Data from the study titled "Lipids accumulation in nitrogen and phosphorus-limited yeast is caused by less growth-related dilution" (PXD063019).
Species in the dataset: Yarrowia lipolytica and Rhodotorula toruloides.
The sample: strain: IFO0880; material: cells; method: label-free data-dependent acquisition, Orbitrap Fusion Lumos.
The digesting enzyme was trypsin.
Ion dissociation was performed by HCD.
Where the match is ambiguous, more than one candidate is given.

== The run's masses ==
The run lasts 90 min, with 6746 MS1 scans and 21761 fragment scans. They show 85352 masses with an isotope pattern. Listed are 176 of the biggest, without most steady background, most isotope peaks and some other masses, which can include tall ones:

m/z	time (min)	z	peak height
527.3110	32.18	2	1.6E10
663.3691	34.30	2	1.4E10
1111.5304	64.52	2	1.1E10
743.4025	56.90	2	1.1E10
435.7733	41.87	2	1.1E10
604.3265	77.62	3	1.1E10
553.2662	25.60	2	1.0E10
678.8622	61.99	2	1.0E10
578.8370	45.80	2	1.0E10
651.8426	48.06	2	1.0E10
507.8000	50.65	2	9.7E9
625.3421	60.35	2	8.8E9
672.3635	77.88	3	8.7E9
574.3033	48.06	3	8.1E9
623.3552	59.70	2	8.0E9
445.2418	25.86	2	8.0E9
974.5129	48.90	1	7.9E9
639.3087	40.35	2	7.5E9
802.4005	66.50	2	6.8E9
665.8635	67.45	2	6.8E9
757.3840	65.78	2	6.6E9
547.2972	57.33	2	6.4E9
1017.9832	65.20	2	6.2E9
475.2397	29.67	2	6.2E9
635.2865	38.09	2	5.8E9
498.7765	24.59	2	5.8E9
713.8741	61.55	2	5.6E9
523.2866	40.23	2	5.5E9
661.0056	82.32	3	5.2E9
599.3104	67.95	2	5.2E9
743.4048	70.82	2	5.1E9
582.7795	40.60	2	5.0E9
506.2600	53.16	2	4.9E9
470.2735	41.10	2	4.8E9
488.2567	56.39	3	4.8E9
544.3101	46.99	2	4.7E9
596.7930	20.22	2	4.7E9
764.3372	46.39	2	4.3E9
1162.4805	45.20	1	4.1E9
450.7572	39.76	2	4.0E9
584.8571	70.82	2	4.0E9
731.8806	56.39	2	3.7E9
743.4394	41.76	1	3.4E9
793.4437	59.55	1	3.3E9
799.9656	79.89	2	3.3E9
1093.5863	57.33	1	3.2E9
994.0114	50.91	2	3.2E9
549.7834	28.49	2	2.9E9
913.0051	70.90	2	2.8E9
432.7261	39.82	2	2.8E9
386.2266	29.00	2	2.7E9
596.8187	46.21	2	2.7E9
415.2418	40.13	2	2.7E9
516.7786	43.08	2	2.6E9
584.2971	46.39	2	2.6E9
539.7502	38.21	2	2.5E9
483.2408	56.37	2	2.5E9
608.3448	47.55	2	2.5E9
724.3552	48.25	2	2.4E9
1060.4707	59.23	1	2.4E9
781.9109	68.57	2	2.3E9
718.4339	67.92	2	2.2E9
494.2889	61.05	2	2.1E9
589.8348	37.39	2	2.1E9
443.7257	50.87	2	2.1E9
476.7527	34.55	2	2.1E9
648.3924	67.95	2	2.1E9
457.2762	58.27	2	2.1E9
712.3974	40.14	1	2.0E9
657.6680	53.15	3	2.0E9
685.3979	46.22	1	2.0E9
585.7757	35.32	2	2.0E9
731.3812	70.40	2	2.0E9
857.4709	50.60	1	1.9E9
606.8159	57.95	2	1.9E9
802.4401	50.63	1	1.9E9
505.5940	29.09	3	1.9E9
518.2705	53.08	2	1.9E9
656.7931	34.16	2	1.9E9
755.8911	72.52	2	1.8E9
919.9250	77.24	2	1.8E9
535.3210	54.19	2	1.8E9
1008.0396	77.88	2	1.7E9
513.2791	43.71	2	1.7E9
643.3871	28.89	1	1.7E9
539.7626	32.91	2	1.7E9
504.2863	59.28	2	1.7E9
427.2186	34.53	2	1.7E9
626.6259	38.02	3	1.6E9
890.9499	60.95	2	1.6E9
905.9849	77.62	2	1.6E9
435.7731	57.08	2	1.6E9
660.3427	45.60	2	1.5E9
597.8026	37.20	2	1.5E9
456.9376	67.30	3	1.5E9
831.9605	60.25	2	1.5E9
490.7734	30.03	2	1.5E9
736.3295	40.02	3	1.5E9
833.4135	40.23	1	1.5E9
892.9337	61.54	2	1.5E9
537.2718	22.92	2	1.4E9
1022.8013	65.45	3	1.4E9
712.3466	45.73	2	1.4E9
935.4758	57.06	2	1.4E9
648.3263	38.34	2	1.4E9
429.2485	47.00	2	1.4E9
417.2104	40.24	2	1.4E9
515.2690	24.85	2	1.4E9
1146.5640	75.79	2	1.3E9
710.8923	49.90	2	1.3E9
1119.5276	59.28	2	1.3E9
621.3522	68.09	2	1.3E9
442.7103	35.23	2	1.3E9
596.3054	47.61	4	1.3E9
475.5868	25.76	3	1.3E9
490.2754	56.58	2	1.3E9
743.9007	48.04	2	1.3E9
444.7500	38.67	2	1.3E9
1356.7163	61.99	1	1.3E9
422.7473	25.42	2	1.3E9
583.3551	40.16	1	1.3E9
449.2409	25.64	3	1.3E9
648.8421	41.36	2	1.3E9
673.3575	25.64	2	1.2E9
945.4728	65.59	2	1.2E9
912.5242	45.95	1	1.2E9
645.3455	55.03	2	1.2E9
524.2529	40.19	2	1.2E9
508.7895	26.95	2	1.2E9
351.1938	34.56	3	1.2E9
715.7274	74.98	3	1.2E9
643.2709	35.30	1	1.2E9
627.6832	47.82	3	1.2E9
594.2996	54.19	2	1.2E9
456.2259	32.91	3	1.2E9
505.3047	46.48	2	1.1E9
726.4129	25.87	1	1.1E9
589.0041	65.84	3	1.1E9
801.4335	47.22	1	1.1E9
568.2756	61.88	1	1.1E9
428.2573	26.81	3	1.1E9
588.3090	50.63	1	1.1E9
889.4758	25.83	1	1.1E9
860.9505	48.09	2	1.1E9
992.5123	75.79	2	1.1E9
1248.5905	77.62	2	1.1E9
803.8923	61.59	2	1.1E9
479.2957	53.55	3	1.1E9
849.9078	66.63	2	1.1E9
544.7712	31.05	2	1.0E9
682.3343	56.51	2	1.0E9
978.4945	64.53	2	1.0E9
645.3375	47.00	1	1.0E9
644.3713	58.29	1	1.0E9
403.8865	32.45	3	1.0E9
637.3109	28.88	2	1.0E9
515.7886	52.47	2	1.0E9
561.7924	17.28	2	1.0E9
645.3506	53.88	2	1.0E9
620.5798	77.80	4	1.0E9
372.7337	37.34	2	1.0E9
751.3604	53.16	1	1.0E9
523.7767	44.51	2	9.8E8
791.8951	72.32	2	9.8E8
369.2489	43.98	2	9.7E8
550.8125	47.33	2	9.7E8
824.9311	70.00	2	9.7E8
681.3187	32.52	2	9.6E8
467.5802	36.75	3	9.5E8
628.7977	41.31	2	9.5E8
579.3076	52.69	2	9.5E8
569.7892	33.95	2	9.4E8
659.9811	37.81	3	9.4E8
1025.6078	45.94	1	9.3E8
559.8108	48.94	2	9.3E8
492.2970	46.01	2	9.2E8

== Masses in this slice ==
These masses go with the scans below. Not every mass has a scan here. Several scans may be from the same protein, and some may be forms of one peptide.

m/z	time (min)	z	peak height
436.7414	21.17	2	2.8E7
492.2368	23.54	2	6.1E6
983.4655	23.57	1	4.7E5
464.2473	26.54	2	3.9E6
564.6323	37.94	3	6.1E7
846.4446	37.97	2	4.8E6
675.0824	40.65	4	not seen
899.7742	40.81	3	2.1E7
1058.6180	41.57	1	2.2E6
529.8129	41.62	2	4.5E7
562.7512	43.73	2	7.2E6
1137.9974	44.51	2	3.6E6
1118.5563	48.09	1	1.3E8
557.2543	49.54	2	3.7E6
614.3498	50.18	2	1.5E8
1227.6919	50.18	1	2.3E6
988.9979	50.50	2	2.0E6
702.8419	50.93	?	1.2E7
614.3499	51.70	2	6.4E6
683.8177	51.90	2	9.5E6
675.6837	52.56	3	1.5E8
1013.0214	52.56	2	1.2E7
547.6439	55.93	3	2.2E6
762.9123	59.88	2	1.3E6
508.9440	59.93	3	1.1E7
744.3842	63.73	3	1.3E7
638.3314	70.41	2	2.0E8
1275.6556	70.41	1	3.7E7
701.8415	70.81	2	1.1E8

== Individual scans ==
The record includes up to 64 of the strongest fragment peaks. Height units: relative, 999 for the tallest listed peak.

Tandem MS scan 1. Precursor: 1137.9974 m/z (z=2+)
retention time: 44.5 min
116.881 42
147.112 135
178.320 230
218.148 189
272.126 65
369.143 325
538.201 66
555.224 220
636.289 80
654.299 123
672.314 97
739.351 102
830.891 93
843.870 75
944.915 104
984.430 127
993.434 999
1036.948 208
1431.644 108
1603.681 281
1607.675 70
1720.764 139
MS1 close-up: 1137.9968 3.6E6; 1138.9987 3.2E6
Identified fragments:
147.112	y1
218.148	y2
369.143	y3
555.224	y4
739.351	y6
1603.681	y15
944.915	y18(2+)
993.434	y19(2+)
1036.948	y20(2+)
672.314	b7
1607.675	b17
1720.764	b18
538.201	y4-17
843.870	y16-18(2+)
984.430	y19-18(2+)
272.126	b3-18
654.299	b7-18
Rank 1: TTSPPSTPGGEQGHSDAIWC[Trioxidation]AK
P(correct): 40%
Also possible: anything else, probability 60%
Source protein: WD40-repeat-containing domain protein (AAT19DRAFT_8533, A0A2T0AHJ8), if the peptide is right

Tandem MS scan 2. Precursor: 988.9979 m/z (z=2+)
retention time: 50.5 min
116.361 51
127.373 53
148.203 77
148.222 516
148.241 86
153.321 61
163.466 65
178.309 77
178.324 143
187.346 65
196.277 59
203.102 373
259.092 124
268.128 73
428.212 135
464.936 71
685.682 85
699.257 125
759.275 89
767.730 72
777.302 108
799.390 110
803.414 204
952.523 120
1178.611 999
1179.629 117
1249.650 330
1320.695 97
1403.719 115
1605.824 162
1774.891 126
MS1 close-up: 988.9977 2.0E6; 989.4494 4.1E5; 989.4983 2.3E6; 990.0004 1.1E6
Identified fragments:
203.102	y2
952.523	y10
1178.611	y12
1249.650	y13
1320.695	y14
1605.824	y17
803.414	y17(2+)
259.092	b2
799.390	b8
1774.891	b18
428.212	PTSAA internal
Rank 1: EELPTSAAPEPVRAPSAAPS
P(correct): 90%
Source protein: BY PROTMAP: gi|342319728|gb|EGU11675.1| Proteasome subunit alpha type [Rhodotorula glutinis ATCC 204091] (FGENESH: predicted gene_6.402, A0A0K3CCZ4)

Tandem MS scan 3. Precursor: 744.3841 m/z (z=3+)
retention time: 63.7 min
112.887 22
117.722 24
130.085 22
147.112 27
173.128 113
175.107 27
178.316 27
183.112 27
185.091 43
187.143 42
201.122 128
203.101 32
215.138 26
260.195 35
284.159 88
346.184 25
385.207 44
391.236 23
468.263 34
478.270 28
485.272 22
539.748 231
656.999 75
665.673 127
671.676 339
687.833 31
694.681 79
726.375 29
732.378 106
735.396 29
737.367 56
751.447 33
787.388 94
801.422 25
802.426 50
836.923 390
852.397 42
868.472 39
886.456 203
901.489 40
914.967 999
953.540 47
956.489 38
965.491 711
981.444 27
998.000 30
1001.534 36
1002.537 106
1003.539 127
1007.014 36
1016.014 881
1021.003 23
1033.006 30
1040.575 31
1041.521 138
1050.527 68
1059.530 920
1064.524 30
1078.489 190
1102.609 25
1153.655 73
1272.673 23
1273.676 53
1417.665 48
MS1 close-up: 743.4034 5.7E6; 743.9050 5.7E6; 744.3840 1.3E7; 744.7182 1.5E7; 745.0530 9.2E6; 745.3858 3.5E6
Identified fragments:
147.112	y1
260.195	y2
391.236	y3
478.270	y4
737.367	y6
852.397	y7
981.444	y8
1078.489	y9
539.748	y9(2+)
1417.665	y12
787.388	y13(2+)
836.923	y14(2+)
886.456	y15(2+)
914.967	y16(2+)
965.491	y17(2+)
1016.014	y18(2+)
1059.530	y19(2+)
201.122	b2
1153.655	b11
130.085	y1-17
956.489	y17-18(2+)
1007.014	y18-18(2+)
1050.527	y19-18(2+)
183.112	b2-18
284.159	b3-18
385.207	b4-18
173.128	a2
175.107	TT-28 internal
185.091	TT-18 internal
203.101	TT internal
Rank 1: ISTTGVVRPLEPEDQMSMLK
P(correct): 99%
Source protein: a variant or close relative of L-lactate dehydrogenase (cytochrome) (Rt10032_c01g0407, A0A511K7S7)
Probably mixed in: TLGNVTVEQVVGGGR (2+), giving b2 215.138, y4 346.184, b5 485.272, y8 801.422, y10 1001.534

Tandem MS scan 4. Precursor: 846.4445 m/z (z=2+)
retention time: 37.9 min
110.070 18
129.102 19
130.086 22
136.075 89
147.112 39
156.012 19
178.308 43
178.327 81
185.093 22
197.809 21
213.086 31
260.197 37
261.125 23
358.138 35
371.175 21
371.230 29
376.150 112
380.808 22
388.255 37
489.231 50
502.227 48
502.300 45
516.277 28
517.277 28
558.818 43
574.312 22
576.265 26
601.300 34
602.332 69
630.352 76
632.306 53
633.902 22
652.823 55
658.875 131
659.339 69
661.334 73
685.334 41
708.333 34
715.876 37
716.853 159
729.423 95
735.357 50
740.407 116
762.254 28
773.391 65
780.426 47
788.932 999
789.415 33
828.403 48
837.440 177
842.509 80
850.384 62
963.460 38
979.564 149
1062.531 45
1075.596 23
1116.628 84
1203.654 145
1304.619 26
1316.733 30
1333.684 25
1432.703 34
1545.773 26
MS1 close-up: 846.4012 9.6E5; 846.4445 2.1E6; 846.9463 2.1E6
Identified fragments:
147.112	y1
260.197	y2
388.255	y3
502.300	y4
630.352	y5
729.423	y6
842.509	y7
979.564	y8
1116.628	y9
558.818	y9(2+)
1203.654	y10
602.332	y10(2+)
1316.733	y11
658.875	y11(2+)
740.407	y12(2+)
788.932	y13(2+)
213.086	b2
376.150	b3
489.231	b4
576.265	b5
850.384	b7
963.460	b8
1062.531	b9
1304.619	b11
652.823	b11(2+)
1432.703	b12
716.853	b12(2+)
1545.773	b13
773.391	b13(2+)
129.102	y1-18
130.086	y1-17
371.230	y3-17
780.426	y13-17(2+)
358.138	b3-18
708.333	b12-17(2+)
185.093	a2
837.440	precursor-18(2+)
261.125	PY internal
735.357	PYLSHH internal
110.070	imm H
136.075	imm Y
Rank 1: DPYLSHHIVQNQLK
P(correct): 99%
Source protein: PH domain-containing protein (AAT19DRAFT_10204, A0A2T0A013)

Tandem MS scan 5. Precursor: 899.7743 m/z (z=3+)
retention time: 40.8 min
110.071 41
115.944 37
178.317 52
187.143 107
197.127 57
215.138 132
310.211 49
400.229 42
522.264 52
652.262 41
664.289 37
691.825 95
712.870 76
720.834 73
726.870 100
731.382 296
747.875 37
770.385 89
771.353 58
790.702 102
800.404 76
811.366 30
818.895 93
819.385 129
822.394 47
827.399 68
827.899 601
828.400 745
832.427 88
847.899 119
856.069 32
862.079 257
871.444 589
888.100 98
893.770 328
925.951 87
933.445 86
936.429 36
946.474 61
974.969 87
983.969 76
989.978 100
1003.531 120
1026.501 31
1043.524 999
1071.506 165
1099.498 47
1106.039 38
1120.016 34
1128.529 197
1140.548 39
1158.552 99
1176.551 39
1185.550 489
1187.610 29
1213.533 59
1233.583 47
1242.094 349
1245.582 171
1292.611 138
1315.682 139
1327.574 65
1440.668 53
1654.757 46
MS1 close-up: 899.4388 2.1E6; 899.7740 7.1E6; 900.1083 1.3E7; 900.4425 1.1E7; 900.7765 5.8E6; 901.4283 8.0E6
Identified fragments:
400.229	y3
731.382	y6
832.427	y7
946.474	y8
1043.524	y9
522.264	y9(2+)
1158.552	y10
1245.582	y11
691.825	y12(2+)
847.899	y15(2+)
925.951	y16(2+)
989.978	y17(2+)
1071.506	y18(2+)
1128.529	y19(2+)
1185.550	y20(2+)
790.702	y20(3+)
1242.094	y21(2+)
828.400	y21(3+)
1292.611	y22(2+)
862.079	y22(3+)
215.138	b2
1003.531	b8
1187.610	b10
1315.682	b11
726.870	b12(2+)
770.385	b13(2+)
827.899	b14(2+)
933.445	b16(2+)
983.969	b17(2+)
1106.039	b19(2+)
1026.501	y9-17
1140.548	y10-18
1120.016	y19-17(2+)
1176.551	y20-18(2+)
1233.583	y21-17(2+)
197.127	b2-18
310.211	b3-18
818.895	b14-18(2+)
819.385	b14-17(2+)
974.969	b17-18(2+)
187.143	a2
893.770	precursor-18(3+)
110.071	imm H
Rank 1: ITINNYQRPSQHSDPNTPFSPQR
P(correct): 99%
Source protein: 2-dehydropantoate 2-reductase (Rt10032_c01g0332, A0A511K8I6)

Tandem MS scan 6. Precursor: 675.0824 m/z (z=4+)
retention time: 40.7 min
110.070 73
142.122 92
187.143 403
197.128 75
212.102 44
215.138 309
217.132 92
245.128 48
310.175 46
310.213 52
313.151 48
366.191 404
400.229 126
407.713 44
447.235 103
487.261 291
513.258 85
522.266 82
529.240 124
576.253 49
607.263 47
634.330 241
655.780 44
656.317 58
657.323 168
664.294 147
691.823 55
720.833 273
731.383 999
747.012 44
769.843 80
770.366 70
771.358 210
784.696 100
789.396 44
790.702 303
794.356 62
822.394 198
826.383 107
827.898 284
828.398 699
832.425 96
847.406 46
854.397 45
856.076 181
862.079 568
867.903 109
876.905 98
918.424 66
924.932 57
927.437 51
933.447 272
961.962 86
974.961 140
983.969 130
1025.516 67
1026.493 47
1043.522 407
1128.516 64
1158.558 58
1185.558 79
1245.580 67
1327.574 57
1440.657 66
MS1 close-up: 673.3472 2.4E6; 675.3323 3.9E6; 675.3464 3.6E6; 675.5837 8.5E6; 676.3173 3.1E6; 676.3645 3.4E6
The same neutral mass as scan 5, at another charge and at about the same time. Shared peaks include that scan's y10, y11, y12(2+), y19(2+), y20(2+), y20(3+), y21(3+) and y22(3+).
Identified fragments:
400.229	y3
487.261	y4
634.330	y5
731.383	y6
366.191	y6(2+)
832.425	y7
1043.522	y9
522.266	y9(2+)
1158.558	y10
1245.580	y11
691.823	y12(2+)
1128.516	y19(2+)
1185.558	y20(2+)
790.702	y20(3+)
828.398	y21(3+)
862.079	y22(3+)
215.138	b2
827.898	b14(2+)
933.447	b16(2+)
983.969	b17(2+)
656.317	b17(3+)
407.713	y7-18(2+)
1025.516	y9-18
1026.493	y9-17
513.258	y9-18(2+)
197.128	b2-18
310.213	b3-18
867.903	b15-17(2+)
924.932	b16-17(2+)
974.961	b17-18(2+)
187.143	a2
212.102	PN internal
217.132	PF-28 internal
245.128	PF internal
313.151	PSQ internal
110.070	imm H
Rank 1: ITINNYQRPSQHSDPNTPFSPQR
P(correct): 99%
Source protein: 2-dehydropantoate 2-reductase (Rt10032_c01g0332, A0A511K8I6)

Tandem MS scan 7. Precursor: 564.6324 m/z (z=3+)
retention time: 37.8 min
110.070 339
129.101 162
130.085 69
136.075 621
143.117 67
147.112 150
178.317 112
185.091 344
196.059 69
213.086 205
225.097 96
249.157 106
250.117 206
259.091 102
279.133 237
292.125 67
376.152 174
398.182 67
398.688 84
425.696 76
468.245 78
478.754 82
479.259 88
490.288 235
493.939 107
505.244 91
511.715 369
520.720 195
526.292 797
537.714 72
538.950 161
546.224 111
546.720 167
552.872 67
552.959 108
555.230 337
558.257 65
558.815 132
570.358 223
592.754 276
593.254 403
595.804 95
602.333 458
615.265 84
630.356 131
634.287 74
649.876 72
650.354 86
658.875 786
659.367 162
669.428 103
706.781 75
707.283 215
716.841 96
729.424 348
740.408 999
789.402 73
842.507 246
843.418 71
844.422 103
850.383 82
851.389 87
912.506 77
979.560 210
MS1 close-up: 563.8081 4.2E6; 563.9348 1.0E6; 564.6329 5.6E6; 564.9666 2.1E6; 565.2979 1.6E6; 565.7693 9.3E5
The same neutral mass as scan 4, in a different charge state and at about the same time. Recurring here: that scan's y5, y6, y7, y8, y9(2+), y10(2+), y11(2+) and y12(2+).
Identified fragments:
147.112	y1
630.356	y5
729.424	y6
842.507	y7
979.560	y8
490.288	y8(2+)
558.815	y9(2+)
602.333	y10(2+)
658.875	y11(2+)
740.408	y12(2+)
493.939	y12(3+)
526.292	y13(3+)
213.086	b2
376.152	b3
850.383	b7
425.696	b7(2+)
595.804	b10(2+)
129.101	y1-18
130.085	y1-17
649.876	y11-18(2+)
650.354	y11-17(2+)
558.257	b5-18
185.091	a2
225.097	SH internal
110.070	imm H
136.075	imm Y
851.389	b7 13C
Rank 1: DPYLSHHIVQNQLK
P(correct): 99%
Source protein: PH domain-containing protein (AAT19DRAFT_10204, A0A2T0A013)

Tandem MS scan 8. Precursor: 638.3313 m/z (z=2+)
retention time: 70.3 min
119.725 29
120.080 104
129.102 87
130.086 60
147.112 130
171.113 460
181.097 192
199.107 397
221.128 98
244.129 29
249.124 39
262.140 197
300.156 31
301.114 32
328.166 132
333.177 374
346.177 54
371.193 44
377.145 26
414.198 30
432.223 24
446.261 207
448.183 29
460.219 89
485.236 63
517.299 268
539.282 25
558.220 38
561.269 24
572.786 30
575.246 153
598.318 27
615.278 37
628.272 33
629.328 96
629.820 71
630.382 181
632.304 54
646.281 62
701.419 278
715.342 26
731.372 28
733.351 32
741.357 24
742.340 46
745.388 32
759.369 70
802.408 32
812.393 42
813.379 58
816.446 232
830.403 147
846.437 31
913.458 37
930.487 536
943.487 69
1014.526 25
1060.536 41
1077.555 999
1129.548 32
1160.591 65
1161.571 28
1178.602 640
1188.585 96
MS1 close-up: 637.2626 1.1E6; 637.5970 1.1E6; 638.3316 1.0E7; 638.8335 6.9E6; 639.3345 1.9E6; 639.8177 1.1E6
Identified fragments:
147.112	y1
262.140	y2
333.177	y3
446.261	y4
517.299	y5
630.382	y6
701.419	y7
816.446	y8
930.487	y9
1077.555	y10
539.282	y10(2+)
1178.602	y11
199.107	b2
346.177	b3
460.219	b4
575.246	b5
646.281	b6
759.369	b7
830.403	b8
943.487	b9
1014.526	b10
1129.548	b11
129.102	y1-18
130.086	y1-17
244.129	y2-18
913.458	y9-17
1060.536	y10-17
1160.591	y11-18
1161.571	y11-17
181.097	b2-18
328.166	b3-18
558.220	b5-17
628.272	b6-18
741.357	b7-18
742.340	b7-17
812.393	b8-18
813.379	b8-17
171.113	a2
432.223	a4
731.372	a7
802.408	a8
629.328	precursor-18(2+)
629.820	precursor-17(2+)
221.128	TF-28 internal
249.124	TF internal
300.156	DAL internal
301.114	NDA internal
371.193	DALA internal
377.145	FND internal
414.198	NDAL internal
448.183	FNDA internal
120.080	imm F
Rank 1: PTFNDALAIADK
P(correct): 99%
Source protein: ATP synthase subunit gamma (AAT19DRAFT_11958, A0A061B2X6)

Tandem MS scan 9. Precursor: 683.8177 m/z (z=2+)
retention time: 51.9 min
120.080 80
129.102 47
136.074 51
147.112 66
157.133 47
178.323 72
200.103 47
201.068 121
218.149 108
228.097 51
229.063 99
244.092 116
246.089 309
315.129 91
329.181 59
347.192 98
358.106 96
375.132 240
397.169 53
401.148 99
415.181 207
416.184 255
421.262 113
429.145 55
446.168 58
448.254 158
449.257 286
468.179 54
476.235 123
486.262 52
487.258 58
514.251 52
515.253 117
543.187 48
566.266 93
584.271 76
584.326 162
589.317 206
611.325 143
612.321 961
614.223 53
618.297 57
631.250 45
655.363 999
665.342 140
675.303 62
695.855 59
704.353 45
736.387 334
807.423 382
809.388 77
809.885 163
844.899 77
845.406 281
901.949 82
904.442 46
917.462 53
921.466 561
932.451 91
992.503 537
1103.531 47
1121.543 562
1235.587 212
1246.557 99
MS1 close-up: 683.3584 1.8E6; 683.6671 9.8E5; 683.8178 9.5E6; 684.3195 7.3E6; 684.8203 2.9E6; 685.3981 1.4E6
Identified fragments:
147.112	y1
218.149	y2
347.192	y3
476.235	y4
589.317	y5
736.387	y6
807.423	y7
921.466	y8
992.503	y9
1121.543	y10
1235.587	y11
618.297	y11(2+)
246.089	b2
375.132	b3
446.168	b4
631.250	b6
129.102	y1-18
329.181	y3-18
904.442	y8-17
1103.531	y10-18
229.063	b2-17
358.106	b3-17
429.145	b4-17
543.187	b5-17
614.223	b6-17
675.303	precursor-17(2+)
244.092	NE internal
315.129	NEA internal
120.080	imm F
Rank 1: MNEANAFLEEAK
P(correct): 99%
Source protein: Autophagy-related protein 16 (FGENESH: predicted gene_6.48, A0A0K3CFG5)

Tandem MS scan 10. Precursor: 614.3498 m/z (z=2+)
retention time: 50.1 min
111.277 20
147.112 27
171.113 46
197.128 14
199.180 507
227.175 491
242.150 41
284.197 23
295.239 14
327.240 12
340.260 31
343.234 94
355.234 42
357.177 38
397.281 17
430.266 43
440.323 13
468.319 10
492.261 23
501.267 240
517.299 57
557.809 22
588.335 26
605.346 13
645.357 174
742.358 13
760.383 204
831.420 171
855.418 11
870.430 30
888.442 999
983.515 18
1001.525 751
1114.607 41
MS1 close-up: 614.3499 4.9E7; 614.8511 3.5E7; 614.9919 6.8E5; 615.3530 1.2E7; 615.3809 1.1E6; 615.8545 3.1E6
Identified fragments:
147.112	y1
343.234	y3
430.266	y4
517.299	y5
588.335	y6
645.357	y7
760.383	y8
831.420	y9
888.442	y10
1001.525	y11
501.267	y11(2+)
1114.607	y12
557.809	y12(2+)
227.175	b2
340.260	b3
397.281	b4
468.319	b5
870.430	y10-18
983.515	y11-18
492.261	y11-18(2+)
199.180	a2
440.323	a5
605.346	precursor-18(2+)
171.113	IG internal
197.128	PV internal
242.150	IGA internal
284.197	LIG internal
355.234	LIGA internal
357.177	IGAD internal
Rank 1: LLIGADGASSPVK
P(correct): 99%
Source protein: Ubiquinone biosynthesis monooxygenase COQ6, mitochondrial (COQ6, A0A061ARR4)

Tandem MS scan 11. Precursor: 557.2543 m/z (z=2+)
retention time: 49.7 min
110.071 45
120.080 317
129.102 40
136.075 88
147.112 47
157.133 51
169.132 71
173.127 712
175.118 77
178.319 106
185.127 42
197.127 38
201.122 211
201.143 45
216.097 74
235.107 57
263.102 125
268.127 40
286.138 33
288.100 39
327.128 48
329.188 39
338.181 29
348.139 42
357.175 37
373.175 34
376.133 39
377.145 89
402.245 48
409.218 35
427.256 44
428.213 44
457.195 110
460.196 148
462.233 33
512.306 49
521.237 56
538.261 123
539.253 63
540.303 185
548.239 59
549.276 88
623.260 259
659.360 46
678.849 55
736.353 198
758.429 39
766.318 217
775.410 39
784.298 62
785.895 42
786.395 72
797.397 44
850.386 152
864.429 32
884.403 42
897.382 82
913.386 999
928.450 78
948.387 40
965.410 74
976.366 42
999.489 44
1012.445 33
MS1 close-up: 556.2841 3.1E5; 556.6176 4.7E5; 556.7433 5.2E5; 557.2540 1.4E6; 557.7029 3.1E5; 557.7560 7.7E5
Identified fragments:
175.118	y1
338.181	y2
409.218	y3
538.261	y4
766.318	y5
913.386	y6
457.195	y6(2+)
1012.445	y7
201.122	b2
521.237	y4-17
173.127	a2
235.107	AY internal
348.139	FC[Nethylmaleimide]-28 internal
376.133	FC[Nethylmaleimide] internal
120.080	imm F
136.075	imm Y
Rank 1: TVFC[Nethylmaleimide]EAYR
P(correct): 99%
Source protein: Putative signal sequence binding protein (FGENESH: predicted gene_9.52, A0A0K3CK94)

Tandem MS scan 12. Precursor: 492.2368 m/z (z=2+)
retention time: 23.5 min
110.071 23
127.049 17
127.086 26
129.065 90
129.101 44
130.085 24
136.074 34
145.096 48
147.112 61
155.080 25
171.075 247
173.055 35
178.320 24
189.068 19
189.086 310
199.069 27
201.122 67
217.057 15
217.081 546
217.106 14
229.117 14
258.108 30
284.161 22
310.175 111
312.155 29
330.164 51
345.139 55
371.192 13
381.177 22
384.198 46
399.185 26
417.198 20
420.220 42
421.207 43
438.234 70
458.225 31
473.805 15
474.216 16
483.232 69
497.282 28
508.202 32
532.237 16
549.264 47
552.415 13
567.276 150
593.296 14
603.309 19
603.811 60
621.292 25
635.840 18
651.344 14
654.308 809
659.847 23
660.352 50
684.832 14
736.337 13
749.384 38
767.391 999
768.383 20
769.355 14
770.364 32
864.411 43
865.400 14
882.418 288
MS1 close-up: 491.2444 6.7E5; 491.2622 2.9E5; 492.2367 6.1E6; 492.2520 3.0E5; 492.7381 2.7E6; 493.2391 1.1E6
Identified fragments:
147.112	y1
310.175	y2
438.234	y3
567.276	y4
654.308	y5
767.391	y6
384.198	y6(2+)
882.418	y7
217.081	b2
330.164	b3
417.198	b4
129.101	y1-18
130.085	y1-17
420.220	y3-18
421.207	y3-17
549.264	y4-18
749.384	y6-18
864.411	y7-18
199.069	b2-18
312.155	b3-18
399.185	b4-18
189.086	a2
483.232	precursor-18(2+)
201.122	LS internal
229.117	DL internal
258.108	EQ internal
345.139	SEQ internal
458.225	LSEQ internal
508.202	SEQY internal
136.074	imm Y
Rank 1: TDLSEQYK
P(correct): 99%
Source protein: Autophagy-related protein 16 (FGENESH: predicted gene_6.48, A0A0K3CFG5)

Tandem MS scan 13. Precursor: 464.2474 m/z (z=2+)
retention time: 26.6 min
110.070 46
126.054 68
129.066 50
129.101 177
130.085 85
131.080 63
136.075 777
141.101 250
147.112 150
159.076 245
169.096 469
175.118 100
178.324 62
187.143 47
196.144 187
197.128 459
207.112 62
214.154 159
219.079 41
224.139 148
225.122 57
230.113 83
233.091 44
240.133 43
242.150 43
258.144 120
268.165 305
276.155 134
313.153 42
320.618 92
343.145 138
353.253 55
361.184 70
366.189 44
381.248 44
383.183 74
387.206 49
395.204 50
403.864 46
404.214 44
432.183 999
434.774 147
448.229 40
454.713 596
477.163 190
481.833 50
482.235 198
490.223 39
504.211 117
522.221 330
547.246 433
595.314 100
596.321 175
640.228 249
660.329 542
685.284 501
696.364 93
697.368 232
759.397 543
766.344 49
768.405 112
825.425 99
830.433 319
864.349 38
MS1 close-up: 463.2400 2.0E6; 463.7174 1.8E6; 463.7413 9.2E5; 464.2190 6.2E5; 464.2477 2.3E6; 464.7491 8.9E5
Identified fragments:
175.118	y1
361.184	y3
490.223	y4
547.246	y5
660.329	y6
759.397	y7
830.433	y8
169.096	b2
268.165	b3
381.248	b4
141.101	a2
353.253	a4
Rank 1: PAVLGEGER
P(correct): 99%
Source protein: BY PROTMAP: gi|342319728|gb|EGU11675.1| Proteasome subunit alpha type [Rhodotorula glutinis ATCC 204091] (FGENESH: predicted gene_6.402, A0A0K3CCZ4)

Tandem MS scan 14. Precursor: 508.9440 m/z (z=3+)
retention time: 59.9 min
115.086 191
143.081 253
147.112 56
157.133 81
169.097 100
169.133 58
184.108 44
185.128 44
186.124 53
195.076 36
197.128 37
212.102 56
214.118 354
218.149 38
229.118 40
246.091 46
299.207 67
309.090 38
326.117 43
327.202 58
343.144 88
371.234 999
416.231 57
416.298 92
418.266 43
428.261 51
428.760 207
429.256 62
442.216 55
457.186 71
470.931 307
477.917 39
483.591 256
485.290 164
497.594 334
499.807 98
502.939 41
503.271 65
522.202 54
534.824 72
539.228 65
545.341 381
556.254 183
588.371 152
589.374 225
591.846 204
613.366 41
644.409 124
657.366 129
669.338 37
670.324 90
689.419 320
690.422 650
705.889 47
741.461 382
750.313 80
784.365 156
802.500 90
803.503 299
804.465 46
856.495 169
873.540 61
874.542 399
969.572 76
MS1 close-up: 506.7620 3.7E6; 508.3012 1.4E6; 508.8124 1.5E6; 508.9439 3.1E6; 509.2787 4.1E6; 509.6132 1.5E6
Identified fragments:
147.112	y1
416.298	y3
545.341	y4
644.409	y5
741.461	y6
371.234	y6(2+)
856.495	y7
969.572	y8
485.290	y8(2+)
534.824	y9(2+)
591.846	y10(2+)
657.366	y11(2+)
705.889	y12(2+)
470.931	y12(3+)
212.102	b2
343.144	b3
457.186	b4
556.254	b5
669.338	b6
784.365	b7
195.076	b2-17
326.117	b3-17
539.228	b5-17
184.108	a2
502.939	precursor-18(3+)
503.271	precursor-17(3+)
169.133	PV-28 internal
186.124	NV-28 internal
197.128	PV internal
214.118	NV internal
229.118	LD internal
246.091	MN internal
327.202	NVL internal
670.324	PMNVLD internal
Rank 1: NPMNVLDPVELRK
P(correct): 99%
Source protein: PIN domain-like protein (AAT19DRAFT_11868, A0A2S9ZVR1)

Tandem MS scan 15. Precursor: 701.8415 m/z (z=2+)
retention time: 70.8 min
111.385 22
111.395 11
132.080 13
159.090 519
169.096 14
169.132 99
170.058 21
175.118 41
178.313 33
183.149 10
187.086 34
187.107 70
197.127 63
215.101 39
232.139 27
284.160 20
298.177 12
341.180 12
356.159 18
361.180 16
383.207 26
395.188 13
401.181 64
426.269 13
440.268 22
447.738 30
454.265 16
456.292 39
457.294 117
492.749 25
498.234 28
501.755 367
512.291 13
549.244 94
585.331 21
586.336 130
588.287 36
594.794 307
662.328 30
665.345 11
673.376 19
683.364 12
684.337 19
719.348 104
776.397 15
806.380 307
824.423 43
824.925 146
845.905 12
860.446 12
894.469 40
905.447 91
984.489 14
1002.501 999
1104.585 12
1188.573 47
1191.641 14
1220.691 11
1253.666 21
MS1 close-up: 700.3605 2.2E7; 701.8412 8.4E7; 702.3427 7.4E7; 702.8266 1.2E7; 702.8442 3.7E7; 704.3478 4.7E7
Identified fragments:
175.118	y1
232.139	y2
361.180	y3
549.244	y5
662.328	y6
719.348	y7
806.380	y8
905.447	y9
1002.501	y10
501.755	y10(2+)
1188.573	y11
594.794	y11(2+)
215.101	b2
401.181	b3
498.234	b4
684.337	b6
984.489	y10-18
492.749	y10-18(2+)
187.107	a2
169.132	PV-28 internal
197.127	PV internal
284.160	PVS internal
341.180	PVSG internal
383.207	VWP internal
454.265	PVSGI internal
159.090	imm W
Rank 1: DVWPVSGIGMEGR
P(correct): 99%
Source protein: Dolichyl-phosphate-mannose--protein mannosyltransferase (RHTO0S_02e14356g, A0A061AIL4)

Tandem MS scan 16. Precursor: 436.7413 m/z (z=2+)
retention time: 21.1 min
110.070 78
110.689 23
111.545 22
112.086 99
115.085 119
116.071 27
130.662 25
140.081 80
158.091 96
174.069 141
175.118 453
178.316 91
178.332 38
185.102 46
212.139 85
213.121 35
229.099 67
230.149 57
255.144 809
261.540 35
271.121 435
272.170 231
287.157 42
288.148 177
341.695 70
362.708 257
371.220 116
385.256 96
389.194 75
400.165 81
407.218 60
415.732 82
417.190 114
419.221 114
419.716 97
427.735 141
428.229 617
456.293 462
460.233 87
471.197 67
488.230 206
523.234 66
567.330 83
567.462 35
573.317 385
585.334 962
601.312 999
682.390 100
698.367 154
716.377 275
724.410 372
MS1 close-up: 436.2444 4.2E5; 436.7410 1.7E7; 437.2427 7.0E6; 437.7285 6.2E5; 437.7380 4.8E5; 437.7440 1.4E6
Identified fragments:
175.118	y1
272.170	y2
385.256	y3
456.293	y4
585.334	y5
371.220	y6(2+)
288.148	b2
417.190	b3
488.230	b4
601.312	b5
698.367	b6
158.091	y1-17
255.144	y2-17
567.330	y5-18
724.410	y6-17
362.708	y6-17(2+)
271.121	b2-17
400.165	b3-17
471.197	b4-17
389.194	a3
460.233	a4
573.317	a5
427.735	precursor-18(2+)
428.229	precursor-17(2+)
112.086	imm R-17
Rank 1: MREALPR
P(correct): 99%
Source protein: carboxypeptidase C (AAT19DRAFT_9028, A0A2T0AJ22)

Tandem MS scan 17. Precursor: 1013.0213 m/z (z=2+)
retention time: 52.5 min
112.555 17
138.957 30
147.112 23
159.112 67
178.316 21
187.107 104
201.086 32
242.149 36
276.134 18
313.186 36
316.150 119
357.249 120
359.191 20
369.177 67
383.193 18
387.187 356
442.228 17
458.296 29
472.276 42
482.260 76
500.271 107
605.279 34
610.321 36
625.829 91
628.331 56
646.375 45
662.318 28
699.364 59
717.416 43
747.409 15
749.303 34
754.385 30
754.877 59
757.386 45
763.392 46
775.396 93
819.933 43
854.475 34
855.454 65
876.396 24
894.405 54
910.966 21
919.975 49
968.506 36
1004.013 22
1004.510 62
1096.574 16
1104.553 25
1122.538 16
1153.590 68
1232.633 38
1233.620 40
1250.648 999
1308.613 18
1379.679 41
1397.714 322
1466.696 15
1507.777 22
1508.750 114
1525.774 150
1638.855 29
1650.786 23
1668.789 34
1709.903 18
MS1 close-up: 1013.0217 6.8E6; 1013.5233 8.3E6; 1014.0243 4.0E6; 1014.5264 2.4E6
Identified fragments:
147.112	y1
357.249	y3
458.296	y4
646.375	y6
717.416	y7
854.475	y8
968.506	y9
1096.574	y10
1153.590	y11
1250.648	y12
625.829	y12(2+)
1397.714	y13
699.364	y13(2+)
1525.774	y14
763.392	y14(2+)
1638.855	y15
819.933	y15(2+)
1709.903	y16
855.454	y16(2+)
919.975	y17(2+)
187.107	b2
316.150	b3
387.187	b4
500.271	b5
628.331	b6
775.396	b7
1308.613	b12
1379.679	b13
1466.696	b14
1668.789	b16
1232.633	y12-18
1233.620	y12-17
1507.777	y14-18
1508.750	y14-17
754.385	y14-18(2+)
754.877	y14-17(2+)
910.966	y17-18(2+)
369.177	b4-18
482.260	b5-18
610.321	b6-18
757.386	b7-18
1650.786	b16-18
159.112	a2
359.191	a4
472.276	a5
1004.013	precursor-18(2+)
1004.510	precursor-17(2+)
201.086	EA internal
242.149	IQ internal
276.134	QF internal
313.186	AIQ internal
442.228	EAIQ internal
605.279	PGQNHA internal
Rank 1: SVEAIQFPGQNHASTTPLK
P(correct): 99%
Source protein: PH domain-containing protein (AAT19DRAFT_10204, A0A2T0A013)

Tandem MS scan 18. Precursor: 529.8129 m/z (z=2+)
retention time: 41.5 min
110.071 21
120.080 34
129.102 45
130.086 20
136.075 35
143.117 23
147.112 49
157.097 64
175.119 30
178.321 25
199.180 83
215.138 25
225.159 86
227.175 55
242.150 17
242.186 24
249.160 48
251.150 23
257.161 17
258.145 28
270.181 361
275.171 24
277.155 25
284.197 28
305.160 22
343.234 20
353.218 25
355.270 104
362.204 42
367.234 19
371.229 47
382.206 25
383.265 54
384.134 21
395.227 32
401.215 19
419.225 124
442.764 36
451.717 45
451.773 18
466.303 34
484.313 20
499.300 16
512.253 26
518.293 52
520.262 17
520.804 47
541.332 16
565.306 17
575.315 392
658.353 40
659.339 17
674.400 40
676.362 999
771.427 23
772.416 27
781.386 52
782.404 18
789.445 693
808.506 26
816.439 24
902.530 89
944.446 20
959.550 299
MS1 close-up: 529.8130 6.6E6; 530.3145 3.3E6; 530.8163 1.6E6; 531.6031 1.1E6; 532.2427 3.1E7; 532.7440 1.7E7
Identified fragments:
147.112	y1
275.171	y2
362.204	y3
419.225	y4
518.293	y5
575.315	y6
676.362	y7
789.445	y8
395.227	y8(2+)
902.530	y9
451.773	y9(2+)
959.550	y10
157.097	b2
270.181	b3
383.265	b4
484.313	b5
541.332	b6
130.086	y1-17
257.161	y2-18
258.145	y2-17
401.215	y4-18
658.353	y7-18
659.339	y7-17
772.416	y8-17
442.764	y9-18(2+)
466.303	b5-18
129.102	a2
242.186	a3
355.270	a4
520.804	precursor-18(2+)
199.180	II-28 internal
215.138	IT internal
227.175	II internal
284.197	GII internal
371.229	ITGV internal
Rank 1: VGIITGVGSQK
P(correct): 99%
Source protein: RHTO0S09e07558g1_1 (RHTO0S_09e07558g, A0A061B4E5)

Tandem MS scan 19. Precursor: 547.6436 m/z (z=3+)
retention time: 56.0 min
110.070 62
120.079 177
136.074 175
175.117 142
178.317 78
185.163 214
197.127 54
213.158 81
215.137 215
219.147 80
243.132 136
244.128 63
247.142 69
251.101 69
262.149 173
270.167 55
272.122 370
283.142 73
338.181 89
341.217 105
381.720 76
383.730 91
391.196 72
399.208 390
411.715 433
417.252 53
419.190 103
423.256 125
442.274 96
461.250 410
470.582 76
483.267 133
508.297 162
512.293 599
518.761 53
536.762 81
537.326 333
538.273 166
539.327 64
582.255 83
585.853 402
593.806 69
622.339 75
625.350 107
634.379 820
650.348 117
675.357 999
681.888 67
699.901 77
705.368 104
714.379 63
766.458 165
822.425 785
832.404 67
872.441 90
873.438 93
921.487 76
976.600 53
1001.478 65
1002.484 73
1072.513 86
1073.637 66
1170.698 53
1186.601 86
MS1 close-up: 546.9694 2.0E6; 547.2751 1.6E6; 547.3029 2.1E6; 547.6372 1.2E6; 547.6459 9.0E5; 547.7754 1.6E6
Identified fragments:
341.217	y3
766.458	y7
383.730	y7(2+)
976.600	y9
1073.637	y10
537.326	y10(2+)
1170.698	y11
585.853	y11(2+)
634.379	y12(2+)
423.256	y12(3+)
699.901	y13(2+)
243.132	b2
215.137	a2
Rank 1: EIMPPPPLPTARPPK
P(correct): 99%
Source protein: Uncharacterized protein (FGENESH: predicted gene_17.88, A0A0K3CP33)
Probably mixed in: IVQLLAESYNPHVR (3+), giving y1 175.117, b2 213.158, y4 508.297, y5 622.339, y7 872.441, y8 1001.478, y9 1072.513

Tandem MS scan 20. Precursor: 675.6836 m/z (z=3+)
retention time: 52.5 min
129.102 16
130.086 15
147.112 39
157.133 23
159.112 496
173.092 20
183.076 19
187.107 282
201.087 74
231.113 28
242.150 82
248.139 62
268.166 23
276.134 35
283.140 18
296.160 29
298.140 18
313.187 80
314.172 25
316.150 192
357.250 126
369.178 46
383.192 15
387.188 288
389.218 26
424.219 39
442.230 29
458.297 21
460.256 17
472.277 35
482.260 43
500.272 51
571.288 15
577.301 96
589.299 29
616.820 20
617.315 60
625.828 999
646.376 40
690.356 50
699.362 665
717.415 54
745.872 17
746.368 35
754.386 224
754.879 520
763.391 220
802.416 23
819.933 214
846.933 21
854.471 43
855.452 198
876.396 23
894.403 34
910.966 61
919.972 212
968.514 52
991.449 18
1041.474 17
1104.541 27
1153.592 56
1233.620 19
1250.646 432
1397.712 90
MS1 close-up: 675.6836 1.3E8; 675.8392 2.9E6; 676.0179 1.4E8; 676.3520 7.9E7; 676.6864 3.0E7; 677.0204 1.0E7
The same neutral mass as scan 17, at another charge and at about the same time. Recurring here: that scan's y12, y12(2+), y13, y13(2+), y14(2+), y15(2+), y16(2+) and y17(2+).
Identified fragments:
147.112	y1
357.250	y3
458.297	y4
646.376	y6
717.415	y7
854.471	y8
968.514	y9
1153.592	y11
577.301	y11(2+)
1250.646	y12
625.828	y12(2+)
1397.712	y13
699.362	y13(2+)
763.391	y14(2+)
819.933	y15(2+)
855.452	y16(2+)
919.972	y17(2+)
187.107	b2
316.150	b3
387.188	b4
500.272	b5
129.102	y1-18
130.086	y1-17
1233.620	y12-17
616.820	y12-18(2+)
617.315	y12-17(2+)
690.356	y13-18(2+)
754.386	y14-18(2+)
754.879	y14-17(2+)
846.933	y16-17(2+)
910.966	y17-18(2+)
298.140	b3-18
369.178	b4-18
482.260	b5-18
159.112	a2
472.277	a5
173.092	EA-28 internal
183.076	EA-18 internal
201.087	EA internal
242.150	IQ internal
248.139	QF-28 internal
276.134	QF internal
283.140	PGQ internal
296.160	EAI-18 internal
313.187	AIQ internal
314.172	EAI internal
389.218	IQF internal
442.230	EAIQ internal
460.256	AIQF internal
Rank 1: SVEAIQFPGQNHASTTPLK
P(correct): 99%
Source protein: PH domain-containing protein (AAT19DRAFT_10204, A0A2T0A013)

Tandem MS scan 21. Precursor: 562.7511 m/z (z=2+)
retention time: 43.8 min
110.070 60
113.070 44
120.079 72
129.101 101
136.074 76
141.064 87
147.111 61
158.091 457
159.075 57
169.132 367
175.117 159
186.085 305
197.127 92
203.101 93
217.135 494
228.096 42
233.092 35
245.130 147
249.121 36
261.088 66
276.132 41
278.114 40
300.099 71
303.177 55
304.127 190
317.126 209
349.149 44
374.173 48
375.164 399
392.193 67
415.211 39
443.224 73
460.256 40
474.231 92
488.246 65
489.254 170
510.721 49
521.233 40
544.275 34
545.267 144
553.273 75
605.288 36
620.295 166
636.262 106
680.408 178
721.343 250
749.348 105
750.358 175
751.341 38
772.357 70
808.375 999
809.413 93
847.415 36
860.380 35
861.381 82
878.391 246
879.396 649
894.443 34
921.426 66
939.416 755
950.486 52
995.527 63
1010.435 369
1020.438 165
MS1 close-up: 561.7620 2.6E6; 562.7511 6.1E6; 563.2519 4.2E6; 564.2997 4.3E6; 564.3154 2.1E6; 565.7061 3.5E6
Identified fragments:
175.117	y1
303.177	y2
489.254	y3
620.295	y4
721.343	y5
808.375	y6
939.416	y7
1010.435	y8
186.085	b2
317.126	b3
300.099	b3-17
158.091	a2
233.092	TM internal
Rank 1: NAMSTMWQR
P(correct): 99%
Source protein: Ubiquinone biosynthesis monooxygenase COQ6, mitochondrial (COQ6, A0A061ARR4)

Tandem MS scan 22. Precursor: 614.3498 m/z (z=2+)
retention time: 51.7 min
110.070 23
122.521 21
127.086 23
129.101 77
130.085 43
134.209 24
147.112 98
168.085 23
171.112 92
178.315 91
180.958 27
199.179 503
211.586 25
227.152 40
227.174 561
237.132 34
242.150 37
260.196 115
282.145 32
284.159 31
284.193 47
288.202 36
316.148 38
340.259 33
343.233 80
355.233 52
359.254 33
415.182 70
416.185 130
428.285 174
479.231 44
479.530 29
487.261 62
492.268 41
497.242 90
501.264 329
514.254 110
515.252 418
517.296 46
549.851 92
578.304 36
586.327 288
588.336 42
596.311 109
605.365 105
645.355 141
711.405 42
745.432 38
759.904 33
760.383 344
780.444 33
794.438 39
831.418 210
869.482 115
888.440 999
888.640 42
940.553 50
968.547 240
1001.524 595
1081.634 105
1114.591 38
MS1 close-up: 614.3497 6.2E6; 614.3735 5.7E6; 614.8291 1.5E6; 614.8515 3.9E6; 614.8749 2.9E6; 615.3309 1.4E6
Same precursor as scan 10, but 2 min later. Recurring here: scan 10's y5, y6, y7, y8, y9, y10, y11 and y11(2+).
Identified fragments:
147.112	y1
343.233	y3
517.296	y5
588.336	y6
645.355	y7
760.383	y8
831.418	y9
888.440	y10
1001.524	y11
501.264	y11(2+)
227.174	b2
340.259	b3
711.405	b8
129.101	y1-18
130.085	y1-17
199.179	a2
171.112	IG internal
242.150	IGA internal
284.159	SPV internal
284.193	LIG internal
355.233	LIGA internal
Rank 1: LLIGADGASSPVK
P(correct): 99%
Source protein: Ubiquinone biosynthesis monooxygenase COQ6, mitochondrial (COQ6, A0A061ARR4)

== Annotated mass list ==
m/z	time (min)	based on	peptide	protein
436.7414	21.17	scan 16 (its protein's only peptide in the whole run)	MREALPR	carboxypeptidase C (A0A2T0AJ22) (rests on one peptide)
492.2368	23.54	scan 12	TDLSEQYK	Autophagy-related protein 16 (A0A0K3CFG5)
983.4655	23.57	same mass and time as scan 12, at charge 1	TDLSEQYK	Autophagy-related protein 16 (A0A0K3CFG5)
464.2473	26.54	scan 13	PAVLGEGER	BY PROTMAP: gi|342319728|gb|EGU11675.1| Proteasome subunit alpha type [Rhodotorula glutinis ATCC 204091] (A0A0K3CCZ4)
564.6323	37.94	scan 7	DPYLSHHIVQNQLK	PH domain-containing protein (A0A2T0A013)
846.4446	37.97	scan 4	DPYLSHHIVQNQLK	PH domain-containing protein (A0A2T0A013)
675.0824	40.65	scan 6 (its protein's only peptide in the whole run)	ITINNYQRPSQHSDPNTPFSPQR	2-dehydropantoate 2-reductase (A0A511K8I6) (rests on one peptide)
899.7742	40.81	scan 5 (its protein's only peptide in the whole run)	ITINNYQRPSQHSDPNTPFSPQR	2-dehydropantoate 2-reductase (A0A511K8I6) (rests on one peptide)
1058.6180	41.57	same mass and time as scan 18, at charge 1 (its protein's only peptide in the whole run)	VGIITGVGSQK	RHTO0S09e07558g1_1 (A0A061B4E5) (rests on one peptide)
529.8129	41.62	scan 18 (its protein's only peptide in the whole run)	VGIITGVGSQK	RHTO0S09e07558g1_1 (A0A061B4E5) (rests on one peptide)
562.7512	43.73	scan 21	NAMSTMWQR	COQ6
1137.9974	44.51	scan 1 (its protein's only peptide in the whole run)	TTSPPSTPGGEQGHSDAIWC[Trioxidation]AK (only a guess)	WD40-repeat-containing domain protein (A0A2T0AHJ8), if the peptide is right (rests on one peptide)
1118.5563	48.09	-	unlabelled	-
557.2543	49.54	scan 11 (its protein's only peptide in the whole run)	TVFC[Nethylmaleimide]EAYR	Putative signal sequence binding protein (A0A0K3CK94) (rests on one peptide)
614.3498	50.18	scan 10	LLIGADGASSPVK	COQ6
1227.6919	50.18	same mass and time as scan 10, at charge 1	LLIGADGASSPVK	COQ6
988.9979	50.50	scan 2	EELPTSAAPEPVRAPSAAPS	BY PROTMAP: gi|342319728|gb|EGU11675.1| Proteasome subunit alpha type [Rhodotorula glutinis ATCC 204091] (A0A0K3CCZ4)
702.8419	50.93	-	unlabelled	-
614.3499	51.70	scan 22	LLIGADGASSPVK	COQ6
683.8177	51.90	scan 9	MNEANAFLEEAK	Autophagy-related protein 16 (A0A0K3CFG5)
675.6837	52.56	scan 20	SVEAIQFPGQNHASTTPLK	PH domain-containing protein (A0A2T0A013)
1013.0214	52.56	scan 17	SVEAIQFPGQNHASTTPLK	PH domain-containing protein (A0A2T0A013)
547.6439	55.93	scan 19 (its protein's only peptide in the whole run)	EIMPPPPLPTARPPK	Uncharacterized protein (A0A0K3CP33) (rests on one peptide)
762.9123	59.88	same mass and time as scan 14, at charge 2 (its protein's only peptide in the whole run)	NPMNVLDPVELRK	PIN domain-like protein (A0A2S9ZVR1) (rests on one peptide)
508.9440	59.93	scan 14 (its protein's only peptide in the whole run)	NPMNVLDPVELRK	PIN domain-like protein (A0A2S9ZVR1) (rests on one peptide)
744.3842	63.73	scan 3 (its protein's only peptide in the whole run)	ISTTGVVRPLEPEDQMSMLK	a variant or close relative of L-lactate dehydrogenase (cytochrome) (A0A511K7S7) (rests on one peptide)
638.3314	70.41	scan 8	PTFNDALAIADK	ATP synthase subunit gamma (A0A061B2X6)
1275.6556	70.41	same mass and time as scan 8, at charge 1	PTFNDALAIADK	ATP synthase subunit gamma (A0A061B2X6)
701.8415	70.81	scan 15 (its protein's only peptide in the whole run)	DVWPVSGIGMEGR	Dolichyl-phosphate-mannose--protein mannosyltransferase (A0A061AIL4) (rests on one peptide)

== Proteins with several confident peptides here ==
- Scans 2 and 13: 2 peptides of BY PROTMAP: gi|342319728|gb|EGU11675.1| Proteasome subunit alpha type [Rhodotorula glutinis ATCC 204091] (FGENESH: predicted gene_6.402, A0A0K3CCZ4). These scans cover residues 836-855 and 913-921 of its 1211 residues.
- Scans 4, 7, 17 and 20: 2 peptides of PH domain-containing protein (AAT19DRAFT_10204, A0A2T0A013). These scans cover residues 191-204 and 293-311 of its 627 residues.
- Scans 9 and 12: 2 peptides of Autophagy-related protein 16 (FGENESH: predicted gene_6.48, A0A0K3CFG5). These scans cover residues 87-94 and 198-209 of its 235 residues.
- Scans 10, 21 and 22: 2 peptides of Ubiquinone biosynthesis monooxygenase COQ6, mitochondrial (COQ6, A0A061ARR4). These scans cover residues 254-266 and 303-311 of its 630 residues.